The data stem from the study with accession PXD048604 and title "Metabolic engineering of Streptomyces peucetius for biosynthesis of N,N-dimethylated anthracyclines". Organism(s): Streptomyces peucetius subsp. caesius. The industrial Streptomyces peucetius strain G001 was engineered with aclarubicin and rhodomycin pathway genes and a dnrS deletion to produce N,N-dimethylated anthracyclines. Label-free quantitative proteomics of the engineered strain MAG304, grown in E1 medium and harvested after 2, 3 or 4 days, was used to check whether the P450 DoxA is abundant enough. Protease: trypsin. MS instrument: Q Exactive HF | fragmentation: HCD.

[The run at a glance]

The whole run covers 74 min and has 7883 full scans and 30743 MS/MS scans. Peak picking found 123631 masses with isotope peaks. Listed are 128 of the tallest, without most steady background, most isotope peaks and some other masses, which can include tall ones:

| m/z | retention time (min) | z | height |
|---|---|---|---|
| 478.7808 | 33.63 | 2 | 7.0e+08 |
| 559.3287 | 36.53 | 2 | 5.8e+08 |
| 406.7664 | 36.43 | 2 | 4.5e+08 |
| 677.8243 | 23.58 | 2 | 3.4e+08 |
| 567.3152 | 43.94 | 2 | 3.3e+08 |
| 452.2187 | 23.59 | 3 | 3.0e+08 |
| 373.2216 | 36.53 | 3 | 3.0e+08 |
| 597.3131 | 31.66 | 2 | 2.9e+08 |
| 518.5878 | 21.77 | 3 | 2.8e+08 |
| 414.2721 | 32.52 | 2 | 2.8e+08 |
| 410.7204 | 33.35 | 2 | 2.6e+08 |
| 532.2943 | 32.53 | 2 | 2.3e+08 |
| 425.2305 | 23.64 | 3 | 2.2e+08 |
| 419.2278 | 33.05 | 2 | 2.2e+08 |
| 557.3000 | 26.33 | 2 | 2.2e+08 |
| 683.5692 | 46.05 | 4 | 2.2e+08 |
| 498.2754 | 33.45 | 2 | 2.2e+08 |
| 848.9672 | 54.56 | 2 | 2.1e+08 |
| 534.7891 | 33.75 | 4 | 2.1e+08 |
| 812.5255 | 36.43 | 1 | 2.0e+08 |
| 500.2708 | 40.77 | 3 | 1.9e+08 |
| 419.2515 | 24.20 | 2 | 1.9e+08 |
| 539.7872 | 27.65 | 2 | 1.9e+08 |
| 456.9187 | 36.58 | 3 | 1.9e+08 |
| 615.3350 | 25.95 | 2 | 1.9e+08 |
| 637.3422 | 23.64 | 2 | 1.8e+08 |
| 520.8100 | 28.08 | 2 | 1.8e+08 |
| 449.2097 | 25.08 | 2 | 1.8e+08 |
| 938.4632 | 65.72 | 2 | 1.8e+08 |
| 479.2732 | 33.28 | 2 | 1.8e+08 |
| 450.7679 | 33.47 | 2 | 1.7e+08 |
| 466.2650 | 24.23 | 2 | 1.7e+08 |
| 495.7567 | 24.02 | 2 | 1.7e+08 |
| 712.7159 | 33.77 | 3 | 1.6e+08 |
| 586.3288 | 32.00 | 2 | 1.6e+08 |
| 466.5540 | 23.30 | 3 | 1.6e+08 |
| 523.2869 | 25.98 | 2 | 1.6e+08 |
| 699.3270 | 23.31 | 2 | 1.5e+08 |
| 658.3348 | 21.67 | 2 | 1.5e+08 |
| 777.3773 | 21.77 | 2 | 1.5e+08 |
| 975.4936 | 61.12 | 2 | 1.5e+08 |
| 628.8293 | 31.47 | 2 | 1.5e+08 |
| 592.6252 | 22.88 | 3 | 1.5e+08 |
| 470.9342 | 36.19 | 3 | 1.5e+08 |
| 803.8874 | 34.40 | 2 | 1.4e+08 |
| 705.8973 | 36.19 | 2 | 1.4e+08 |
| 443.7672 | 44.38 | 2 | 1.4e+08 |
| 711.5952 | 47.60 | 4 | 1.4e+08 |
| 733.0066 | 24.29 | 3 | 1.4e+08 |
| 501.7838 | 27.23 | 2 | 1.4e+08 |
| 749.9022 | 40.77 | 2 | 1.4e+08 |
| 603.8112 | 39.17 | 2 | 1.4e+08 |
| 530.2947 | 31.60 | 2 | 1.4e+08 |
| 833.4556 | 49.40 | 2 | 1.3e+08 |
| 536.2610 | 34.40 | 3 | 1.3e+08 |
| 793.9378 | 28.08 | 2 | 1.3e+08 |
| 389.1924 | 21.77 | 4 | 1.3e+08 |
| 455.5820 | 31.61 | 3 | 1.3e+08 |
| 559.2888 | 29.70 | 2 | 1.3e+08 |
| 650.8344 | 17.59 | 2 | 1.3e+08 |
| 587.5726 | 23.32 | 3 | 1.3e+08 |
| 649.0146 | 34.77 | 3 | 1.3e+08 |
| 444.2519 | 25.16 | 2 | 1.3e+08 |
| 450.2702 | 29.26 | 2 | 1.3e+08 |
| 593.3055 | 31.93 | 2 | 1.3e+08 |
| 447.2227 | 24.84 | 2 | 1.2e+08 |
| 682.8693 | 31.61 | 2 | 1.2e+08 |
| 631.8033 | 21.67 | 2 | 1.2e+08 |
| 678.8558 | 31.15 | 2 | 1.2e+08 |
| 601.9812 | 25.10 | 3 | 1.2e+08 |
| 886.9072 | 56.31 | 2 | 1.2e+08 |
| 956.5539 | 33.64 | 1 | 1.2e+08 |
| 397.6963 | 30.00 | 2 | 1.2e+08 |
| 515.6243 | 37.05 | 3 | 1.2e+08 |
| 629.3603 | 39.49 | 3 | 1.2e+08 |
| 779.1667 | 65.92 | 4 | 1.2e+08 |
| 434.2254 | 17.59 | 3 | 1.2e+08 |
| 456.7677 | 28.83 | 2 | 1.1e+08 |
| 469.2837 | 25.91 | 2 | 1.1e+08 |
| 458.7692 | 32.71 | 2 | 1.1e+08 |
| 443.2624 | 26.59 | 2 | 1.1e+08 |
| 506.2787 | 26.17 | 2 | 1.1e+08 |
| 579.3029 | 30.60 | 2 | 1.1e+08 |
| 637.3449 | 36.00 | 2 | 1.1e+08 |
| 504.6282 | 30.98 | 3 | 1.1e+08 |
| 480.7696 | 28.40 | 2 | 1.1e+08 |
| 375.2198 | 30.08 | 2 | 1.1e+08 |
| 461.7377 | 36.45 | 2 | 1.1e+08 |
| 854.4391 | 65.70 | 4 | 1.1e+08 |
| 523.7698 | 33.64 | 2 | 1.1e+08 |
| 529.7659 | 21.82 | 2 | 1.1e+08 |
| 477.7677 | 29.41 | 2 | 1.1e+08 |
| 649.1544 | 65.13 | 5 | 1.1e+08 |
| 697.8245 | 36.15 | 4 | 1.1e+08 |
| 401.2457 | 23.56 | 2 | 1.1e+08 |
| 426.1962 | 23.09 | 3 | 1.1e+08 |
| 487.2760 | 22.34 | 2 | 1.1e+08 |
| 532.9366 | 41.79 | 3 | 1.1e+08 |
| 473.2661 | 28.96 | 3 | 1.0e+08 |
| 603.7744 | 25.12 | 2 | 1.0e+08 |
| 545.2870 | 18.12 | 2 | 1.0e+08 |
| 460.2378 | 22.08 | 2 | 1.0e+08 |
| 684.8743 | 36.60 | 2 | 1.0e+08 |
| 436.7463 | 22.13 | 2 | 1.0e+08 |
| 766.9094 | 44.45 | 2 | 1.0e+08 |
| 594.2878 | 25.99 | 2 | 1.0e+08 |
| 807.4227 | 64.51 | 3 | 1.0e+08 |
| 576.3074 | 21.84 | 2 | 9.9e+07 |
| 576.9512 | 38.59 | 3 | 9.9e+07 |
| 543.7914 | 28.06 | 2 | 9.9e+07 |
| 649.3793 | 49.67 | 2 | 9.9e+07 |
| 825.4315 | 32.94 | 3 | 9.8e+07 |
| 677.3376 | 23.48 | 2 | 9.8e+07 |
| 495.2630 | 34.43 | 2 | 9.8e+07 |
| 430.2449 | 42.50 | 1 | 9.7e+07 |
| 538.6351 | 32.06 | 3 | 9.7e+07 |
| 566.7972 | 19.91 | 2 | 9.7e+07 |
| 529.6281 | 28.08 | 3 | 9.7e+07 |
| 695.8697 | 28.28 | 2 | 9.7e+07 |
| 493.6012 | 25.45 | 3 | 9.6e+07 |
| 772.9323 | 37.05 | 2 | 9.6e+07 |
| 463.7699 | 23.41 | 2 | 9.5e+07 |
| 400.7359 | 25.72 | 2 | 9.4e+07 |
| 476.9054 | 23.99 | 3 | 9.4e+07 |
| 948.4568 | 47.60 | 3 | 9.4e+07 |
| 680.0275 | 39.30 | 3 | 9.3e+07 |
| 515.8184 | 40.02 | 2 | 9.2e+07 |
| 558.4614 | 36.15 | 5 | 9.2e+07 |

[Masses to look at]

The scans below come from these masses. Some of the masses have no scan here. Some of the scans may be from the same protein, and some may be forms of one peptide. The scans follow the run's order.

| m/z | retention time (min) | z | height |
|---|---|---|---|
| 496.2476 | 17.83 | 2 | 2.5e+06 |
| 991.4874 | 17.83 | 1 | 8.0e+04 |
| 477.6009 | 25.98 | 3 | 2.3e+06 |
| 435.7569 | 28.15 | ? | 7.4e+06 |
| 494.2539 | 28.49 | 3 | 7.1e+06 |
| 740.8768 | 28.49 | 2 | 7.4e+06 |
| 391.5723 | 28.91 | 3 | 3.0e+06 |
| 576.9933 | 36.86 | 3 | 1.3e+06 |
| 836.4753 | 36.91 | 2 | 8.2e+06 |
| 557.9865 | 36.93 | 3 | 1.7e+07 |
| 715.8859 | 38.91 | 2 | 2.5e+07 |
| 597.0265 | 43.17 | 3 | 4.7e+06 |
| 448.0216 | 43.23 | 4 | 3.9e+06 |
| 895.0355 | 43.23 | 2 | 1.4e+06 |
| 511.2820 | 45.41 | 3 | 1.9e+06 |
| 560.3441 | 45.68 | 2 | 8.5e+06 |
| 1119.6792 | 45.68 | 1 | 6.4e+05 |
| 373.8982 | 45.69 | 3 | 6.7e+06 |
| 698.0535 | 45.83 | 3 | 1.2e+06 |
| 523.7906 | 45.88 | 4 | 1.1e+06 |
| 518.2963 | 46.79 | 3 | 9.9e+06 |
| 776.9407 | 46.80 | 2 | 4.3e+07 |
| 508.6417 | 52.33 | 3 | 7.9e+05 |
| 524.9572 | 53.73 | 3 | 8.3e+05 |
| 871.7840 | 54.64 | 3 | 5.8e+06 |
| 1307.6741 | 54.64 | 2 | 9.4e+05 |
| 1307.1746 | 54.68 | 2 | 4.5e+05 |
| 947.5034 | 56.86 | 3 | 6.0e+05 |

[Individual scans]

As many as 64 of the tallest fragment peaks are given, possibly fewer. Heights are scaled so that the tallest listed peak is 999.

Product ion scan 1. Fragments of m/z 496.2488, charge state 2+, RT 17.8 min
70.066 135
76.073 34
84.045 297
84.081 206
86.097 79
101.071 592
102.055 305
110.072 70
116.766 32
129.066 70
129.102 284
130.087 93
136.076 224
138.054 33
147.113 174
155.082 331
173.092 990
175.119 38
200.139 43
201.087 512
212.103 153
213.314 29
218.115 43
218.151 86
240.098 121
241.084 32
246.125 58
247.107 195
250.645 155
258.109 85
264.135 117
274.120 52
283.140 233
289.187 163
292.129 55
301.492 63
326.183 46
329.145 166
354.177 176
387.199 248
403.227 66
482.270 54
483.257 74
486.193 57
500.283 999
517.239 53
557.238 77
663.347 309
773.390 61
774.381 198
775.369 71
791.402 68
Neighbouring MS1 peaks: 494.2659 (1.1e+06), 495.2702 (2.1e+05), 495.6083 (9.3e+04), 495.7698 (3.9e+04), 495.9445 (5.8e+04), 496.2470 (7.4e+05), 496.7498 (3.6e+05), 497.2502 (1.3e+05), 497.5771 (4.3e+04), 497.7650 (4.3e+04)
What it could be:
* AEQYPNAAK: 99%
Explained peaks: y_1 +K 147.113, y_2 +A 218.151, y_3 +A 289.187, y_4 +N 403.227, y_5 +P 500.283, y_5++ 250.645, y_6 +Y 663.347, y_7 +Q 791.402, b_2 +AE 201.087, b_3 +Q 329.145, y_1-H2O 129.102, y_1-NH3 130.087, y_2-H2O 200.139, y_5-NH3 483.257, y_7-NH3 774.381, a_2 173.092, int(PN) 212.103, int(EQ-H2O) 240.098, int(EQ) 258.109, int(QY-CO) 264.135, int(PNA) 283.140, int(QY) 292.129, int(PNAA) 354.177, P immonium 70.066, E-H2O immonium 84.045, K-NH3 immonium 84.081, Q immonium 101.071, E immonium 102.055, Y immonium 136.076

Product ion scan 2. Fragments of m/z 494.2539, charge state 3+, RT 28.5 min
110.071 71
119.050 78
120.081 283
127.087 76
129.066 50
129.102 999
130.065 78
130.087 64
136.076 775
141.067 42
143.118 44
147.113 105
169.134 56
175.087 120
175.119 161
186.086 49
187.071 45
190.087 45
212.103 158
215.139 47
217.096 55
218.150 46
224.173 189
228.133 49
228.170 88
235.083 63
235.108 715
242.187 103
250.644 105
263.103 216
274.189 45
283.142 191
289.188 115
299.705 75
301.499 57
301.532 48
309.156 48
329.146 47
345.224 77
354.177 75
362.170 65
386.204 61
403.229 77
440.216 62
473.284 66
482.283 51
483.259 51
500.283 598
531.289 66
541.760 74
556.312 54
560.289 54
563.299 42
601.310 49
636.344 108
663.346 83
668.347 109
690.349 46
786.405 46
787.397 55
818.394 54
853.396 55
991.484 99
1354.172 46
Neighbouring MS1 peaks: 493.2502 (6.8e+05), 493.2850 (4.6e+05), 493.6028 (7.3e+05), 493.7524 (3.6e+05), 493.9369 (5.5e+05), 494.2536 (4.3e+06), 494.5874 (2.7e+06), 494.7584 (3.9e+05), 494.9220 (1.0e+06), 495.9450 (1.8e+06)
Against scan 1, this peptide measures about 489.26 Da heavier. Recurring here: that scan's y_1, y_2, y_3, y_4, y_5, y_5++ and y_6. Shifted by that mass: scan 1's b_2 to 690.349 (b_6 here), b_3 to 818.394 (b_7 here).
What it could be:
* DFVKAEQYPNAAK: 99%
Explained peaks: y_1 +K 147.113, y_2 +A 218.150, y_3 +A 289.188, y_4 +N 403.229, y_5 +P 500.283, y_5++ 250.644, y_6 +Y 663.346, y_9 +AEQ 991.484, y_10++ +K 560.289, b_2 +DF 263.103, b_3 +V 362.170, b_6 +KAE 690.349, b_7 +Q 818.394, y_1-H2O 129.102, y_1-NH3 130.087, y_4-NH3 386.204, y_5-NH3 483.259, y_11-NH3++ 601.310, a_2 235.108, int(NA) 186.086, int(PN) 212.103, int(VK) 228.170, int(PNA) 283.142, int(AEQ) 329.146, int(PNAA) 354.177, F immonium 120.081, Y immonium 136.076

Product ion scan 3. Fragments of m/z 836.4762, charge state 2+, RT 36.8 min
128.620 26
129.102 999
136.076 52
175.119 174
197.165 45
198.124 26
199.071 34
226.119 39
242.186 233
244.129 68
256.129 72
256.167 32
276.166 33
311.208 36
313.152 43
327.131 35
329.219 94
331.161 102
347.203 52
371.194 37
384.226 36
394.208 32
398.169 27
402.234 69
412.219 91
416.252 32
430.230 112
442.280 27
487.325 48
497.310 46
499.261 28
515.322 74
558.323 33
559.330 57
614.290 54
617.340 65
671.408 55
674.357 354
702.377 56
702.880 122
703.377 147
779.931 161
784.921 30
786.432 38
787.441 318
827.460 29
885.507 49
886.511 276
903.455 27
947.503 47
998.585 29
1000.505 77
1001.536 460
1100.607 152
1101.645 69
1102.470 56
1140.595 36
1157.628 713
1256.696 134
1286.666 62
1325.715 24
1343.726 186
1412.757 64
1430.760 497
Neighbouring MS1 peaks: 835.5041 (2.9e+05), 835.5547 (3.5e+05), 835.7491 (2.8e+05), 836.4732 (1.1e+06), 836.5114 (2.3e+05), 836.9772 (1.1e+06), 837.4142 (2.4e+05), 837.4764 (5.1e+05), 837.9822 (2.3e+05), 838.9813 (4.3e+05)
What it could be:
* IKSSVGVDVIGGNVATR: 99%
Explained peaks: y_1 +R 175.119, y_2 +T 276.166, y_3 +A 347.203, y_6 +GNV 617.340, y_7 +G 674.357, y_8 +I 787.441, y_9 +V 886.511, y_10 +D 1001.536, y_11 +V 1100.607, y_12 +G 1157.628, y_13 +V 1256.696, y_14 +S 1343.726, y_15 +S 1430.760, y_16++ +K 779.931, b_2 +IK 242.186, b_3 +S 329.219, b_4 +S 416.252, b_5 +V 515.322, b_7 +GV 671.408, b_8 +D 786.432, b_9 +V 885.507, b_10 +I 998.585, y_12-NH3 1140.595, y_14-H2O 1325.715, y_15-H2O 1412.757, b_3-H2O 311.208, b_5-H2O 497.310, a_5 487.325, parent-H2O++ 827.460, int(SVG-H2O) 226.119, int(SVG) 244.129, int(VGV) 256.167, int(SSVG) 331.161, int(VGVD) 371.194, int(KSSV) 402.234

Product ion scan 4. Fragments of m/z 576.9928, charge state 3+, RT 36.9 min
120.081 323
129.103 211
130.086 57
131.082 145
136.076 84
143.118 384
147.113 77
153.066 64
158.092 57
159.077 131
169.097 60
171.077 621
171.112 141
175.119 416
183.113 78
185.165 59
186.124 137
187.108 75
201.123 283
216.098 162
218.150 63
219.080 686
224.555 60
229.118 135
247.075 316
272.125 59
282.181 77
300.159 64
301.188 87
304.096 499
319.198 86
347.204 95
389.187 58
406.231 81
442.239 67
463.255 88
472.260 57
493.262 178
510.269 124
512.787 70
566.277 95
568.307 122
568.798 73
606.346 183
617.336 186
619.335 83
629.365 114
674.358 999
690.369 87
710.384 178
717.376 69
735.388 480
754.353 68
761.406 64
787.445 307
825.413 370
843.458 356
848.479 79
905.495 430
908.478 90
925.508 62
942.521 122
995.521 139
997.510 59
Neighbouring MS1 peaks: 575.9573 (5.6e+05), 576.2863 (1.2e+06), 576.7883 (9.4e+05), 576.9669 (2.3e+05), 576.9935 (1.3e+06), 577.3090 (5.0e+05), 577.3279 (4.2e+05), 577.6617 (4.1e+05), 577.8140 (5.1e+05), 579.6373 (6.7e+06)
Relative to scan 3, the neutral mass is about 57.02 Da heavier. Recurring here: that scan's y_1, y_3, y_6, y_7 and y_8. Moved by the same mass: scan 3's b_8 to 843.458, b_9 to 942.521.
What it could be:
* (cam)-IKSSVGVDVIGGNVATR: 70%
* IK(cam)SSVGVDVIGGNVATR: 15%
* another sequence or form: 15%
Explained peaks (first sequence): y_1 +R 175.119, y_3 +AT 347.204, y_6 +GNV 617.336, y_7 +G 674.358, y_8 +I 787.445, b_1 +(cam)-I 171.112, b_6 629.365, b_8 +VD 843.458, b_9 +V 942.521, y_1-NH3 158.092, b_2-NH3 282.181, b_9-NH3 925.508, b_9-NH3++ 463.255, a_1 143.118, int(GVD) 272.125

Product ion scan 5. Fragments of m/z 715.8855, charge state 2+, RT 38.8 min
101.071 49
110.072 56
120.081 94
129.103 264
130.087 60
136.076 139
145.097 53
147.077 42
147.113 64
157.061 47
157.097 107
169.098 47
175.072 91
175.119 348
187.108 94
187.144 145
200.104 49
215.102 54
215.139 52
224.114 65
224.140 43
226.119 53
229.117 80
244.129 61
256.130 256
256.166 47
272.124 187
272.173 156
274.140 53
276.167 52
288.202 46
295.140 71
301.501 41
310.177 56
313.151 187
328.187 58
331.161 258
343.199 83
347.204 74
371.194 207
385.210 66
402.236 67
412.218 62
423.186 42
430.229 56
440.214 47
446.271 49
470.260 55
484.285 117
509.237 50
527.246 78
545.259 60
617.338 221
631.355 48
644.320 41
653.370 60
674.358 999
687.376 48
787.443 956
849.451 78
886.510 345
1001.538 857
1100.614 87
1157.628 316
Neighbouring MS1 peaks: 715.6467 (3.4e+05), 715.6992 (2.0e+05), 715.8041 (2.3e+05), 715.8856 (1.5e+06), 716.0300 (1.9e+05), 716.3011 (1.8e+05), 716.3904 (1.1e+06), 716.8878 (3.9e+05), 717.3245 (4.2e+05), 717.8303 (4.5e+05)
Relative to scan 3, this peptide measures about 241.18 Da lighter. The peaks in common include scan 3's y_3, y_6, y_7, y_8, y_9, y_10, y_11 and y_12. Moved by the same mass: that scan's b_4 to 175.072 (b_2 here), b_5 to 274.140 (b_3 here), b_7 to 430.229 (b_5 here), b_8 to 545.259 (b_6 here), b_9 to 644.320 (b_7 here).
What it could be:
* SSVGVDVIGGNVATR: 99%
Explained peaks: y_1 +R 175.119, y_2 +T 276.167, y_3 +A 347.204, y_4 +V 446.271, y_6 +GN 617.338, y_7 +G 674.358, y_8 +I 787.443, y_9 +V 886.510, y_10 +D 1001.538, y_11 +V 1100.614, y_12 +G 1157.628, b_2 +SS 175.072, b_3 +V 274.140, b_4 +G 331.161, b_5 +V 430.229, b_6 +D 545.259, b_7 +V 644.320, b_2-H2O 157.061, b_3-H2O 256.130, b_4-H2O 313.151, b_5-H2O 412.218, b_6-H2O 527.246, a_2 147.077, a_5 402.236, int(VG-CO) 129.103, int(VG) 157.097, int(SV-H2O) 169.098, int(SV) 187.108, int(VD) 215.102, int(SVG-H2O) 226.119, int(SVG) 244.129, int(VGV) 256.166, int(GVD) 272.124, int(DVI) 328.187, int(SVGV) 343.199, int(VGVD) 371.194, int(DVIG) 385.210

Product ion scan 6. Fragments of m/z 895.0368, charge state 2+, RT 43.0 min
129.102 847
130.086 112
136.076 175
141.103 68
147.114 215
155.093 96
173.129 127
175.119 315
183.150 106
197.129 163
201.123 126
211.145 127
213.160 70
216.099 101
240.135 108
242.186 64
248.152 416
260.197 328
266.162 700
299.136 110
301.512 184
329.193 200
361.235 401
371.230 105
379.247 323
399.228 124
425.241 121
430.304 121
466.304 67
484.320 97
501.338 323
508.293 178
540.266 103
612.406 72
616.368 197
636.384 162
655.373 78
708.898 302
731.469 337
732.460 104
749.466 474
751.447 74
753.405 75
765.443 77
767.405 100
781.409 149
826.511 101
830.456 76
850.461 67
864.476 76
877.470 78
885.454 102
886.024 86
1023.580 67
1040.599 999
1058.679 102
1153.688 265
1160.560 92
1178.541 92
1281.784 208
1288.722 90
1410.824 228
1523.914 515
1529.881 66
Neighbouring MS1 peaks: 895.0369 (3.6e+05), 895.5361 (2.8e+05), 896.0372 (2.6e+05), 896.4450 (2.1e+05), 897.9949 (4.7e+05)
What it could be:
* HKIEKLPLVDDAGILK: 99%
Explained peaks: y_1 +K 147.114, y_2 +L 260.197, y_4 +GI 430.304, y_5 +A 501.338, y_6 +D 616.368, y_8 +VD 830.456, y_10 +PL 1040.599, y_11 +L 1153.688, y_12 +K 1281.784, y_13 +E 1410.824, y_14 +I 1523.914, y_15++ +K 826.511, b_2 +HK 266.162, b_3 +I 379.247, b_4 +E 508.293, b_5 +K 636.384, b_6 +L 749.466, b_9 +PLV 1058.679, b_11 +DD 1288.722, b_13++ +AG 708.898, b_14 +I 1529.881, b_14++ 765.443, y_1-H2O 129.102, y_1-NH3 130.086, y_2-H2O 242.186, y_5-NH3 484.320, y_10-NH3 1023.580, b_2-H2O 248.152, b_3-H2O 361.235, b_6-H2O 731.469, parent-H2O++ 886.024, int(LP-CO) 183.150, int(LP) 211.145, int(LV) 213.160, int(KIE) 371.230, int(PLVD) 425.241, int(PLVDD) 540.266

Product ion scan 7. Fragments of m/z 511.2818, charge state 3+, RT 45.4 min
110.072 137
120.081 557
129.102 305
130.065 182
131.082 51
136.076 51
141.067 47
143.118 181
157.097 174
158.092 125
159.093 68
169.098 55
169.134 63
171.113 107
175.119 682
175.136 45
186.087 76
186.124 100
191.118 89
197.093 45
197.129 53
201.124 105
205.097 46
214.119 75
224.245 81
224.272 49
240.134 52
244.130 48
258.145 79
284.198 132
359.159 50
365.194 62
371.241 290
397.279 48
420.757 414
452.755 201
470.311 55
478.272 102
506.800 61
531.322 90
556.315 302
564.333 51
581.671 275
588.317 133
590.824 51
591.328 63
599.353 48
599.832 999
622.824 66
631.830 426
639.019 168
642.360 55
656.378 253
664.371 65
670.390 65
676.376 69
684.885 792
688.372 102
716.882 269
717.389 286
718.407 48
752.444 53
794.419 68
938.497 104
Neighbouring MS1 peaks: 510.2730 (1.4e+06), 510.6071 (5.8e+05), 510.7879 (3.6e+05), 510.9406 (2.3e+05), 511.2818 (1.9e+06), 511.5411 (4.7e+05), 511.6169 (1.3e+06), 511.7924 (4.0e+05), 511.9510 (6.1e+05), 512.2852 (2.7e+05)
What it could be:
* VGISGVDAM(ox)ELLRR: 90%
Explained peaks: y_1 +R 175.119, y_7++ 452.755, y_10++ +GVD 588.317, y_11++ +S 631.830, y_12++ +I 688.372, y_13++ +G 716.882, b_2 +VG 157.097, y_1-NH3 158.092, y_7-CH4SO++ 420.757, y_10-CH4SO++ 556.315, y_11-CH4SO++ 599.832, y_11-H2O++ 622.824, y_13-CH4SO++ 684.885, a_2 129.102, int(GIS-H2O) 240.134, int(SGV) 244.130, int(GIS) 258.145, int(SGVD) 359.159, y_13++ iso1 717.389

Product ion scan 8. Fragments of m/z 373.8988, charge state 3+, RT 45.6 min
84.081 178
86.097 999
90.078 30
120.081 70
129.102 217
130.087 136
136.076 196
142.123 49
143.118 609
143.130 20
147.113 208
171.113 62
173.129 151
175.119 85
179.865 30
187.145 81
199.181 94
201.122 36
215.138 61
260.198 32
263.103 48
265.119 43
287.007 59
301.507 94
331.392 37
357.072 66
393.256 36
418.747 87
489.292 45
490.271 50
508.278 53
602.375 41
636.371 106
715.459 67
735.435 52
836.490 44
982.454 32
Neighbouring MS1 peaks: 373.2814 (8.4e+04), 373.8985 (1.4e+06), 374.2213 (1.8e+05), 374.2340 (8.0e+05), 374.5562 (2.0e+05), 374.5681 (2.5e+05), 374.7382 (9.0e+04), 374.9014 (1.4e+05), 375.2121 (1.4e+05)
What it could be:
* GLITVKDFVK: 99%
Explained peaks: y_1 +K 147.113, y_3 +FV 393.256, y_4 +D 508.278, y_5 +K 636.371, y_6 +V 735.435, y_7 +T 836.490, y_7++ 418.747, b_2 +GL 171.113, y_1-H2O 129.102, y_1-NH3 130.087, y_4-H2O 490.271, a_2 143.118, int(IT-CO) 187.145, int(IT) 215.138, int(DF) 263.103, K-NH3 immonium 84.081, L/I immonium 86.097, F immonium 120.081

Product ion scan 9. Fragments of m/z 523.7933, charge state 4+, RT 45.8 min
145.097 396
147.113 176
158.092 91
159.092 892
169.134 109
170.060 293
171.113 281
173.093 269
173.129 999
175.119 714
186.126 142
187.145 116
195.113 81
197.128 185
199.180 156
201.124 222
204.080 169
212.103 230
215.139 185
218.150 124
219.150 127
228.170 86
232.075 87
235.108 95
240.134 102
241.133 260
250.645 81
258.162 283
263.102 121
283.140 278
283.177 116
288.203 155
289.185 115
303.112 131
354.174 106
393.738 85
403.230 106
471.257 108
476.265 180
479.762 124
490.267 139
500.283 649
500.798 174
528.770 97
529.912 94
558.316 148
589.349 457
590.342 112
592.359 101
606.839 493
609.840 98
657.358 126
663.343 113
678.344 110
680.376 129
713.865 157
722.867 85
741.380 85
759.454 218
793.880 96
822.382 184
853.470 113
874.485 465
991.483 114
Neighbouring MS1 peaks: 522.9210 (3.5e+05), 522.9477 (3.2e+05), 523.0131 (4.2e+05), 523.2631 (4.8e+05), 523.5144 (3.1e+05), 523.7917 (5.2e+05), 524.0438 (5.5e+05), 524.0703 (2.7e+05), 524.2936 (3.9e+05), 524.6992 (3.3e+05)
Compared with scan 2, the neutral mass is about 611.40 Da heavier. The peaks in common include that scan's y_1, y_2, y_3, y_4, y_5, y_5++, y_6 and y_9.
What it could be:
* GLITVKDFVKAEQYPNAAK: 90%
Explained peaks: y_1 +K 147.113, y_2 +A 218.150, y_3 +A 289.185, y_3++ 145.097, y_4 +N 403.230, y_5 +P 500.283, y_5++ 250.645, y_6 +Y 663.343, y_9 +AEQ 991.483, b_2 +GL 171.113, y_2-NH3 201.124

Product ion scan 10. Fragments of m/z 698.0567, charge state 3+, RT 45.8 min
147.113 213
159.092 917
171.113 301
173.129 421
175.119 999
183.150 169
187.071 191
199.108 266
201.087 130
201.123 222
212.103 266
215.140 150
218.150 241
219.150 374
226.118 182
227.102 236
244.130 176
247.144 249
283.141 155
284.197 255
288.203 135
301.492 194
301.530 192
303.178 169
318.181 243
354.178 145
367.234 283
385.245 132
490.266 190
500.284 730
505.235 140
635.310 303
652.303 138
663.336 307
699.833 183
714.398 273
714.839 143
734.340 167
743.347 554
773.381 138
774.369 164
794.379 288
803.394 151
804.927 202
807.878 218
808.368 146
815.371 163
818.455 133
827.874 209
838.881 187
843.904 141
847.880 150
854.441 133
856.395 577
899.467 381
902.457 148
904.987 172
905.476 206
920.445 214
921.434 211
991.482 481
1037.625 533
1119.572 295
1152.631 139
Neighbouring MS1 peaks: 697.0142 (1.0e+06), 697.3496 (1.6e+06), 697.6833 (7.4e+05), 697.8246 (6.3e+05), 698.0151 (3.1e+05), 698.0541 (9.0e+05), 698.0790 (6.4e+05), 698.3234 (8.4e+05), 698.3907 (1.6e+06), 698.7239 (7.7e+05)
Same neutral mass as scan 9, in a different charge state and at about the same time. Shared peaks include scan 9's b_2, y_1, y_2, y_5, y_6 and y_9.
What it could be:
* GLITVKDFVKAEQYPNAAK: 99%
Explained peaks: y_1 +K 147.113, y_2 +A 218.150, y_5 +PNA 500.284, y_6 +Y 663.336, y_8 +EQ 920.445, y_9 +A 991.482, y_10 +K 1119.572, y_14++ 804.927, y_15++ +V 854.441, y_16++ +T 904.987, b_2 +GL 171.113, b_3 +I 284.197, b_4 +T 385.245, y_2-NH3 201.123, y_7-NH3 774.369, b_4-H2O 367.234, int(PNA) 283.141, int(PNAA) 354.178, int(VKDF) 490.266

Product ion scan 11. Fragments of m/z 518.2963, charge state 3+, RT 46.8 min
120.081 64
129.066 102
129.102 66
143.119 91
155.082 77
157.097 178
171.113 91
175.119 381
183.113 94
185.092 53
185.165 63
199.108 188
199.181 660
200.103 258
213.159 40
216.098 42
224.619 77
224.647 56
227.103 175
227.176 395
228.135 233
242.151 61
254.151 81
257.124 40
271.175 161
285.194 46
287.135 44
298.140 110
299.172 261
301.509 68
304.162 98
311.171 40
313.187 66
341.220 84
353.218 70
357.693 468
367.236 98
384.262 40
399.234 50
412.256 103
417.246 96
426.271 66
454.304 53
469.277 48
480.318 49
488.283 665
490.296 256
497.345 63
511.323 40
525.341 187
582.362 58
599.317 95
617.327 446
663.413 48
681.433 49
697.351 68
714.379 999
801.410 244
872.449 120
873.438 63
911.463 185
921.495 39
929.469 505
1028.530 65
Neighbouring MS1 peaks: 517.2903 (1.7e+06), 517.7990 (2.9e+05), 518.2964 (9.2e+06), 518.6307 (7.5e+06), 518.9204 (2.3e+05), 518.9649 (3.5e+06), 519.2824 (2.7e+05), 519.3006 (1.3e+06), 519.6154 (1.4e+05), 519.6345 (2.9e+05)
What it could be:
* LLVGAAVGASPEALER: 99%
Explained peaks: y_1 +R 175.119, y_2 +E 304.162, y_3 +L 417.246, y_4 +A 488.283, y_5 +E 617.327, y_6 +P 714.379, y_6++ 357.693, y_7 +S 801.410, y_8 +A 872.449, y_9 +G 929.469, y_10 +V 1028.530, b_2 +LL 227.176, b_5 +VGA 454.304, b_6 +A 525.341, b_8 +VG 681.433, y_2-NH3 287.135, y_3-H2O 399.234, y_5-H2O 599.317, y_6-NH3 697.351, y_9-H2O 911.463, b_8-H2O 663.413, a_2 199.181, a_6 497.345, int(GA) 129.066, int(VG-CO) 129.102, int(AV-CO) 143.119, int(VG) 157.097, int(AV) 171.113, int(SP) 185.092, int(LV-CO) 185.165, int(PE-CO) 199.108, int(GAA) 200.103, int(LV) 213.159, int(GAS) 216.098, int(PE) 227.103, int(VGA) 228.135, int(AAV) 242.151, int(PEA) 298.140, int(VGAA) 299.172, int(LVGA) 341.220

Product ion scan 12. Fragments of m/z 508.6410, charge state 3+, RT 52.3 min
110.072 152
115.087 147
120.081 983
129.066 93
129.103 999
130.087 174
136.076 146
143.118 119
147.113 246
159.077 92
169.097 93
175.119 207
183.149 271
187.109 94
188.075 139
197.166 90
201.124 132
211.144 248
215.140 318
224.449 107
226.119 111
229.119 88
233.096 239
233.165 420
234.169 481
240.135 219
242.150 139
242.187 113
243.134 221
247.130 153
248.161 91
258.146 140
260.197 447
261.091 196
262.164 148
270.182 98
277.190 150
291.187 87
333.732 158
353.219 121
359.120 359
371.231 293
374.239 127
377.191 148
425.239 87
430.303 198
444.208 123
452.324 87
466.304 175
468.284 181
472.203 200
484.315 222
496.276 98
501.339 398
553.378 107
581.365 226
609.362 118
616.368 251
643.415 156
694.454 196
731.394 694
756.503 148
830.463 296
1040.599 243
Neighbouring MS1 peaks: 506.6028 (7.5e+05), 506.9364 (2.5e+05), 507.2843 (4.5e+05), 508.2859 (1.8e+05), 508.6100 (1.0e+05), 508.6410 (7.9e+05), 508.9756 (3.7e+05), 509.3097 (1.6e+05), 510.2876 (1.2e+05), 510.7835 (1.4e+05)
Relative to scan 6, this peptide measures about 265.16 Da lighter. Recurring here: scan 6's y_1, y_2, y_4, y_5, y_6, y_8 and y_10. Shifted by that mass: scan 6's b_4 to 243.134 (b_2 here), b_5 to 371.231 (b_3 here), b_6 to 484.315 (b_4 here).
What it could be:
* IEKLPLVDDAGILK: 99%
Explained peaks: y_1 +K 147.113, y_2 +L 260.197, y_4 +GI 430.303, y_5 +A 501.339, y_6 +D 616.368, y_7 +D 731.394, y_8 +V 830.463, y_10 +PL 1040.599, b_2 +IE 243.134, b_3 +K 371.231, b_4 +L 484.315, b_5 +P 581.365, b_5++ 291.187, b_6 +L 694.454, y_1-H2O 129.103, y_1-NH3 130.087, y_2-H2O 242.187, b_3-H2O 353.219, b_4-H2O 466.304, a_2 215.140, int(AGI) 242.150, int(DDAG) 359.120, int(PLVD) 425.239, int(KLPL) 452.324, int(EKLP) 468.284

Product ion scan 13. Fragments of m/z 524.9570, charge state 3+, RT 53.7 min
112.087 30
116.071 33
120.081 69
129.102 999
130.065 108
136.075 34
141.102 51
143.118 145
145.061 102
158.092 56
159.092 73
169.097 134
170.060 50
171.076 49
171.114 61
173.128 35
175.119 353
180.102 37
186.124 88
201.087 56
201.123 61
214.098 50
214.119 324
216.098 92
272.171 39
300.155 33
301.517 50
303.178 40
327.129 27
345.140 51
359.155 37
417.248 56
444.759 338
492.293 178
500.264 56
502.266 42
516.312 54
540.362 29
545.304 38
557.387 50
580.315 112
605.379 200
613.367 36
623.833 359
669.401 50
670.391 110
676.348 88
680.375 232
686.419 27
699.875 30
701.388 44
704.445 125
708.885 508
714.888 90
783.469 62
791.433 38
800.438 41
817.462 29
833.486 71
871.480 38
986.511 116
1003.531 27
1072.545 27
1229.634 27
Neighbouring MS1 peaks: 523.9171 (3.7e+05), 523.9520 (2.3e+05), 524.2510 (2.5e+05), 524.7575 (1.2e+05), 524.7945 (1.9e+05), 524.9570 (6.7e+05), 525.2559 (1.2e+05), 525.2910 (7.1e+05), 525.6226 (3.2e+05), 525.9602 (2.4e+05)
What it could be:
* (cam)-VGISGVDAMELLRR: 85%
* another sequence or form: 15%
Explained peaks: y_1 +R 175.119, y_4 +LLR 557.387, y_7++ +AME 444.759, y_8 +D 1003.531, y_8++ 502.266, y_10++ +GV 580.315, y_11++ +S 623.833, y_12++ +I 680.375, y_13++ +G 708.885, b_2 +(cam)-VG 214.119, b_13++ 699.875, y_1-NH3 158.092, y_4-NH3 540.362, y_5-NH3 669.401, y_6-NH3 800.438, y_7-NH3 871.480, y_8-NH3 986.511, y_11-NH3 1229.634, a_1 129.102, a_2 186.124, int(GI-CO) 143.118, int(SG) 145.061, int(GI) 171.114, int(IS-CO) 173.128, int(IS) 201.123, int(SGVD) 359.155, R-NH3 immonium 112.087

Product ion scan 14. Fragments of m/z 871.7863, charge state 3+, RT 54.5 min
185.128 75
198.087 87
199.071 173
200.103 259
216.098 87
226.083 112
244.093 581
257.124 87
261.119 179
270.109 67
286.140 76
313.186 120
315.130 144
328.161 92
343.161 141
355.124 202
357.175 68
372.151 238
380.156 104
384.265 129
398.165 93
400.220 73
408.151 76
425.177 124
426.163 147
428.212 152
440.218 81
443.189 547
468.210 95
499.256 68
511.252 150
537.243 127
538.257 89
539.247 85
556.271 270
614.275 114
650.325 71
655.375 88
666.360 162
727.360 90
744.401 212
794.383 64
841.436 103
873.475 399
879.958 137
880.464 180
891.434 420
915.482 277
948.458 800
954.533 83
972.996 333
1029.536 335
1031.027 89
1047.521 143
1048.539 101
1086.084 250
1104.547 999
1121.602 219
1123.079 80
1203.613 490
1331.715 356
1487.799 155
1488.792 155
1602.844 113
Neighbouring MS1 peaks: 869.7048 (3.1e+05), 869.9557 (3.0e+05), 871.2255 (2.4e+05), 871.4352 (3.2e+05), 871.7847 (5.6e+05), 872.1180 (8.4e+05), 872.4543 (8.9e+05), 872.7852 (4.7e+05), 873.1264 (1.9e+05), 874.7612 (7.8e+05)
What it could be:
* DGAQALIDAGVDGVKVGVGPGSIC(cam)TTR: 99%
Explained peaks: y_4 537.243, y_5 +I 650.325, y_7 +GS 794.383, y_8 +P 891.434, y_9 +G 948.458, y_10 +V 1047.521, y_11 +G 1104.547, y_12 +V 1203.613, y_13 +K 1331.715, y_13++ 666.360, y_15 +GV 1487.799, y_15++ 744.401, y_16 +D 1602.844, y_18++ +GV 879.958, y_19++ +A 915.482, y_20++ +D 972.996, y_21++ +I 1029.536, y_22++ +L 1086.084, y_23++ +A 1121.602, b_3 +DGA 244.093, b_4 +Q 372.151, b_5 +A 443.189, b_6 +L 556.271, b_3-H2O 226.083, b_4-NH3 355.124, b_5-H2O 425.177, b_5-NH3 426.163, b_6-H2O 538.257, b_6-NH3 539.247, a_3 216.098, int(AL) 185.128, int(AQ) 200.103, int(GAQ) 257.124, int(QAL) 313.186, int(GAQA) 328.161, int(DAGV) 343.161, int(IDAG) 357.175, int(DGVK) 400.220, y_18++ iso1 880.464, y_15 iso1 1488.792

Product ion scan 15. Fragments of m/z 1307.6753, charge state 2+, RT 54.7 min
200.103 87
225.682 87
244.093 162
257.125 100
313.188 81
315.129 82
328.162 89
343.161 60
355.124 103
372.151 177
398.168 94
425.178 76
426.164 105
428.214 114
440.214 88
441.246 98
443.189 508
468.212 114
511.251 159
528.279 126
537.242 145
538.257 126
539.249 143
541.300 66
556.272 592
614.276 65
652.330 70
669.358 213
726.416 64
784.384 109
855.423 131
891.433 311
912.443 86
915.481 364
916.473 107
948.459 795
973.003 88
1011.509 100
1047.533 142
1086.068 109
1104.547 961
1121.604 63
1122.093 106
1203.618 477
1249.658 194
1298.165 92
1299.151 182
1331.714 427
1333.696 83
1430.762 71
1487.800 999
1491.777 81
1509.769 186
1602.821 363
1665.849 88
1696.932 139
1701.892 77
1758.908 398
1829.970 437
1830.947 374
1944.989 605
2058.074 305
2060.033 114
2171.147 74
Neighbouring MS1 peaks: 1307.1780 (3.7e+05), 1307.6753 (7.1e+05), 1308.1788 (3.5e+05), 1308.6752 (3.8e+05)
What it could be:
* DGAQALIDAGVDGVKVGVGPGSIC(cam)TTR selected as M+1: 99%
Explained peaks: y_4 537.242, y_8 891.433, y_9 +G 948.459, y_10 +V 1047.533, y_11 +G 1104.547, y_12 +V 1203.618, y_13 +K 1331.714, y_14 +V 1430.762, y_15 +G 1487.800, y_16 +D 1602.821, y_17 +V 1701.892, y_18 +G 1758.908, y_19 +A 1829.970, y_19++ 915.481, y_20 +D 1944.989, y_20++ 973.003, y_21 +I 2058.074, y_22 +L 2171.147, y_22++ 1086.068, y_23++ +A 1121.604, y_26++ +GAQ 1249.658, b_3 +DGA 244.093, b_4 +Q 372.151, b_5 +A 443.189, b_6 +L 556.272, b_7 +I 669.358, b_8 +D 784.384, b_9 +A 855.423, b_10 +G 912.443, b_11 +V 1011.509, b_16 1509.769, b_4-NH3 355.124, b_5-H2O 425.178, b_5-NH3 426.164, b_6-H2O 538.257, b_6-NH3 539.249, b_7-NH3 652.330, b_16-H2O 1491.777, a_6 528.279, parent-H2O++ 1298.165, int(AQ) 200.103, int(GAQ) 257.125, int(QAL) 313.188, int(GAQA) 328.162, int(DAGV) 343.161

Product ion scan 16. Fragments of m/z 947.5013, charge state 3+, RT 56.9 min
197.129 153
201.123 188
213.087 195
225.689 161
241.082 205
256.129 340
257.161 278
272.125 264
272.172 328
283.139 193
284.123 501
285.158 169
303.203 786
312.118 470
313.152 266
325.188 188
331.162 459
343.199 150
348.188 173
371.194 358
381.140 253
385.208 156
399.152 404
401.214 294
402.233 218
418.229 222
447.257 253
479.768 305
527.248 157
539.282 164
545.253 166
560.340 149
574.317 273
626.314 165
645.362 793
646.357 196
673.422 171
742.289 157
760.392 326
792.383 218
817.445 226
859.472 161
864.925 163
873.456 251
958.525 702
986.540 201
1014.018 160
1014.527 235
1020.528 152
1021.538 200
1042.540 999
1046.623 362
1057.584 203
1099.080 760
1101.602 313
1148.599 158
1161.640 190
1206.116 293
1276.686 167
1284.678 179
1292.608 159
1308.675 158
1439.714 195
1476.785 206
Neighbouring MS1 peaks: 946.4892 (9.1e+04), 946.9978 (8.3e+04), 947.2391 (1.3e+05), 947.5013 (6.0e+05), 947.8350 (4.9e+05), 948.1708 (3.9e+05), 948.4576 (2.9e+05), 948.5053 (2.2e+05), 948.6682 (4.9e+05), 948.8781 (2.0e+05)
What it could be:
* SSVGVDVIGGNVATRDGAQALIDAGVDGVK: 90%
Explained peaks: y_3 +GVK 303.203, y_4 +D 418.229, y_6 +GV 574.317, y_7 +A 645.362, y_8 +D 760.392, y_9 +I 873.456, y_10 +L 986.540, y_11 +A 1057.584, y_21++ 1014.018, y_22++ +G 1042.540, y_23++ +I 1099.080, y_24++ +V 1148.599, y_25++ +D 1206.116, b_4 331.162, b_6 +VD 545.253, b_3-H2O 256.129, b_4-H2O 313.152, b_6-H2O 527.248, b_7-H2O 626.314, int(GVD) 272.125, int(SVGV) 343.199, int(DVIG) 385.208, y_21++ iso1 1014.527

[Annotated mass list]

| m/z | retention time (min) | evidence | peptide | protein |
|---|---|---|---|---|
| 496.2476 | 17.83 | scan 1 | AEQYPNAAK | guaB |
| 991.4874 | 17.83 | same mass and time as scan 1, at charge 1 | AEQYPNAAK | guaB |
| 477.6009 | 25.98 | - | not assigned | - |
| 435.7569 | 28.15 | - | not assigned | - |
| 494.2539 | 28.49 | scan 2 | DFVKAEQYPNAAK | guaB |
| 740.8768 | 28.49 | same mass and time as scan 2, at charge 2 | DFVKAEQYPNAAK | guaB |
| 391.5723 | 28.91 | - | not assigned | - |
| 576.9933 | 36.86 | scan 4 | (cam)-IKSSVGVDVIGGNVATR (site uncertain) | guaB |
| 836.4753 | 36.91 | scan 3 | IKSSVGVDVIGGNVATR | guaB |
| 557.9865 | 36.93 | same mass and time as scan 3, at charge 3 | IKSSVGVDVIGGNVATR | guaB |
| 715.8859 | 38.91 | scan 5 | SSVGVDVIGGNVATR | guaB |
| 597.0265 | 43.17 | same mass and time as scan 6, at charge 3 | HKIEKLPLVDDAGILK | guaB |
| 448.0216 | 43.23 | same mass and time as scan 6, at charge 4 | HKIEKLPLVDDAGILK | guaB |
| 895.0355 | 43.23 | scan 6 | HKIEKLPLVDDAGILK | guaB |
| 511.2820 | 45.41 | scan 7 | VGISGVDAM(ox)ELLRR | guaB |
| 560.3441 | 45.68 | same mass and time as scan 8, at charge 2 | GLITVKDFVK | guaB |
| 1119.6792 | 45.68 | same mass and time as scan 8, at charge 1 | GLITVKDFVK | guaB |
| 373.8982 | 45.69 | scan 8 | GLITVKDFVK | guaB |
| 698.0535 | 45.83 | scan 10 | GLITVKDFVKAEQYPNAAK | guaB |
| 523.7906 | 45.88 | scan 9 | GLITVKDFVKAEQYPNAAK | guaB |
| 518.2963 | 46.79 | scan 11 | LLVGAAVGASPEALER | guaB |
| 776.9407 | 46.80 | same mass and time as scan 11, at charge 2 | LLVGAAVGASPEALER | guaB |
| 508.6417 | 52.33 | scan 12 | IEKLPLVDDAGILK | guaB |
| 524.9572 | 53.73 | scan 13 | (cam)-VGISGVDAMELLRR | guaB |
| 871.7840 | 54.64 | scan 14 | DGAQALIDAGVDGVKVGVGPGSIC(cam)TTR | guaB |
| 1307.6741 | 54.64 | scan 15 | DGAQALIDAGVDGVKVGVGPGSIC(cam)TTR selected as M+1 | guaB |
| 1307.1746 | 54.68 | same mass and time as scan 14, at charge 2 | DGAQALIDAGVDGVKVGVGPGSIC(cam)TTR | guaB |
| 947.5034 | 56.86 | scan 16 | SSVGVDVIGGNVATRDGAQALIDAGVDGVK | guaB |

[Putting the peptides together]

- Scans 1, 2, 3, 4, 5, 6, 7, 8, 9, 10, 11, 12, 13, 14, 15 and 16: 12 peptides of Inosine-5'-monophosphate dehydrogenase (guaB, A0ABY6IA49). These scans cover residues 170-218, 224-239 and 270-313 of its 499 residues.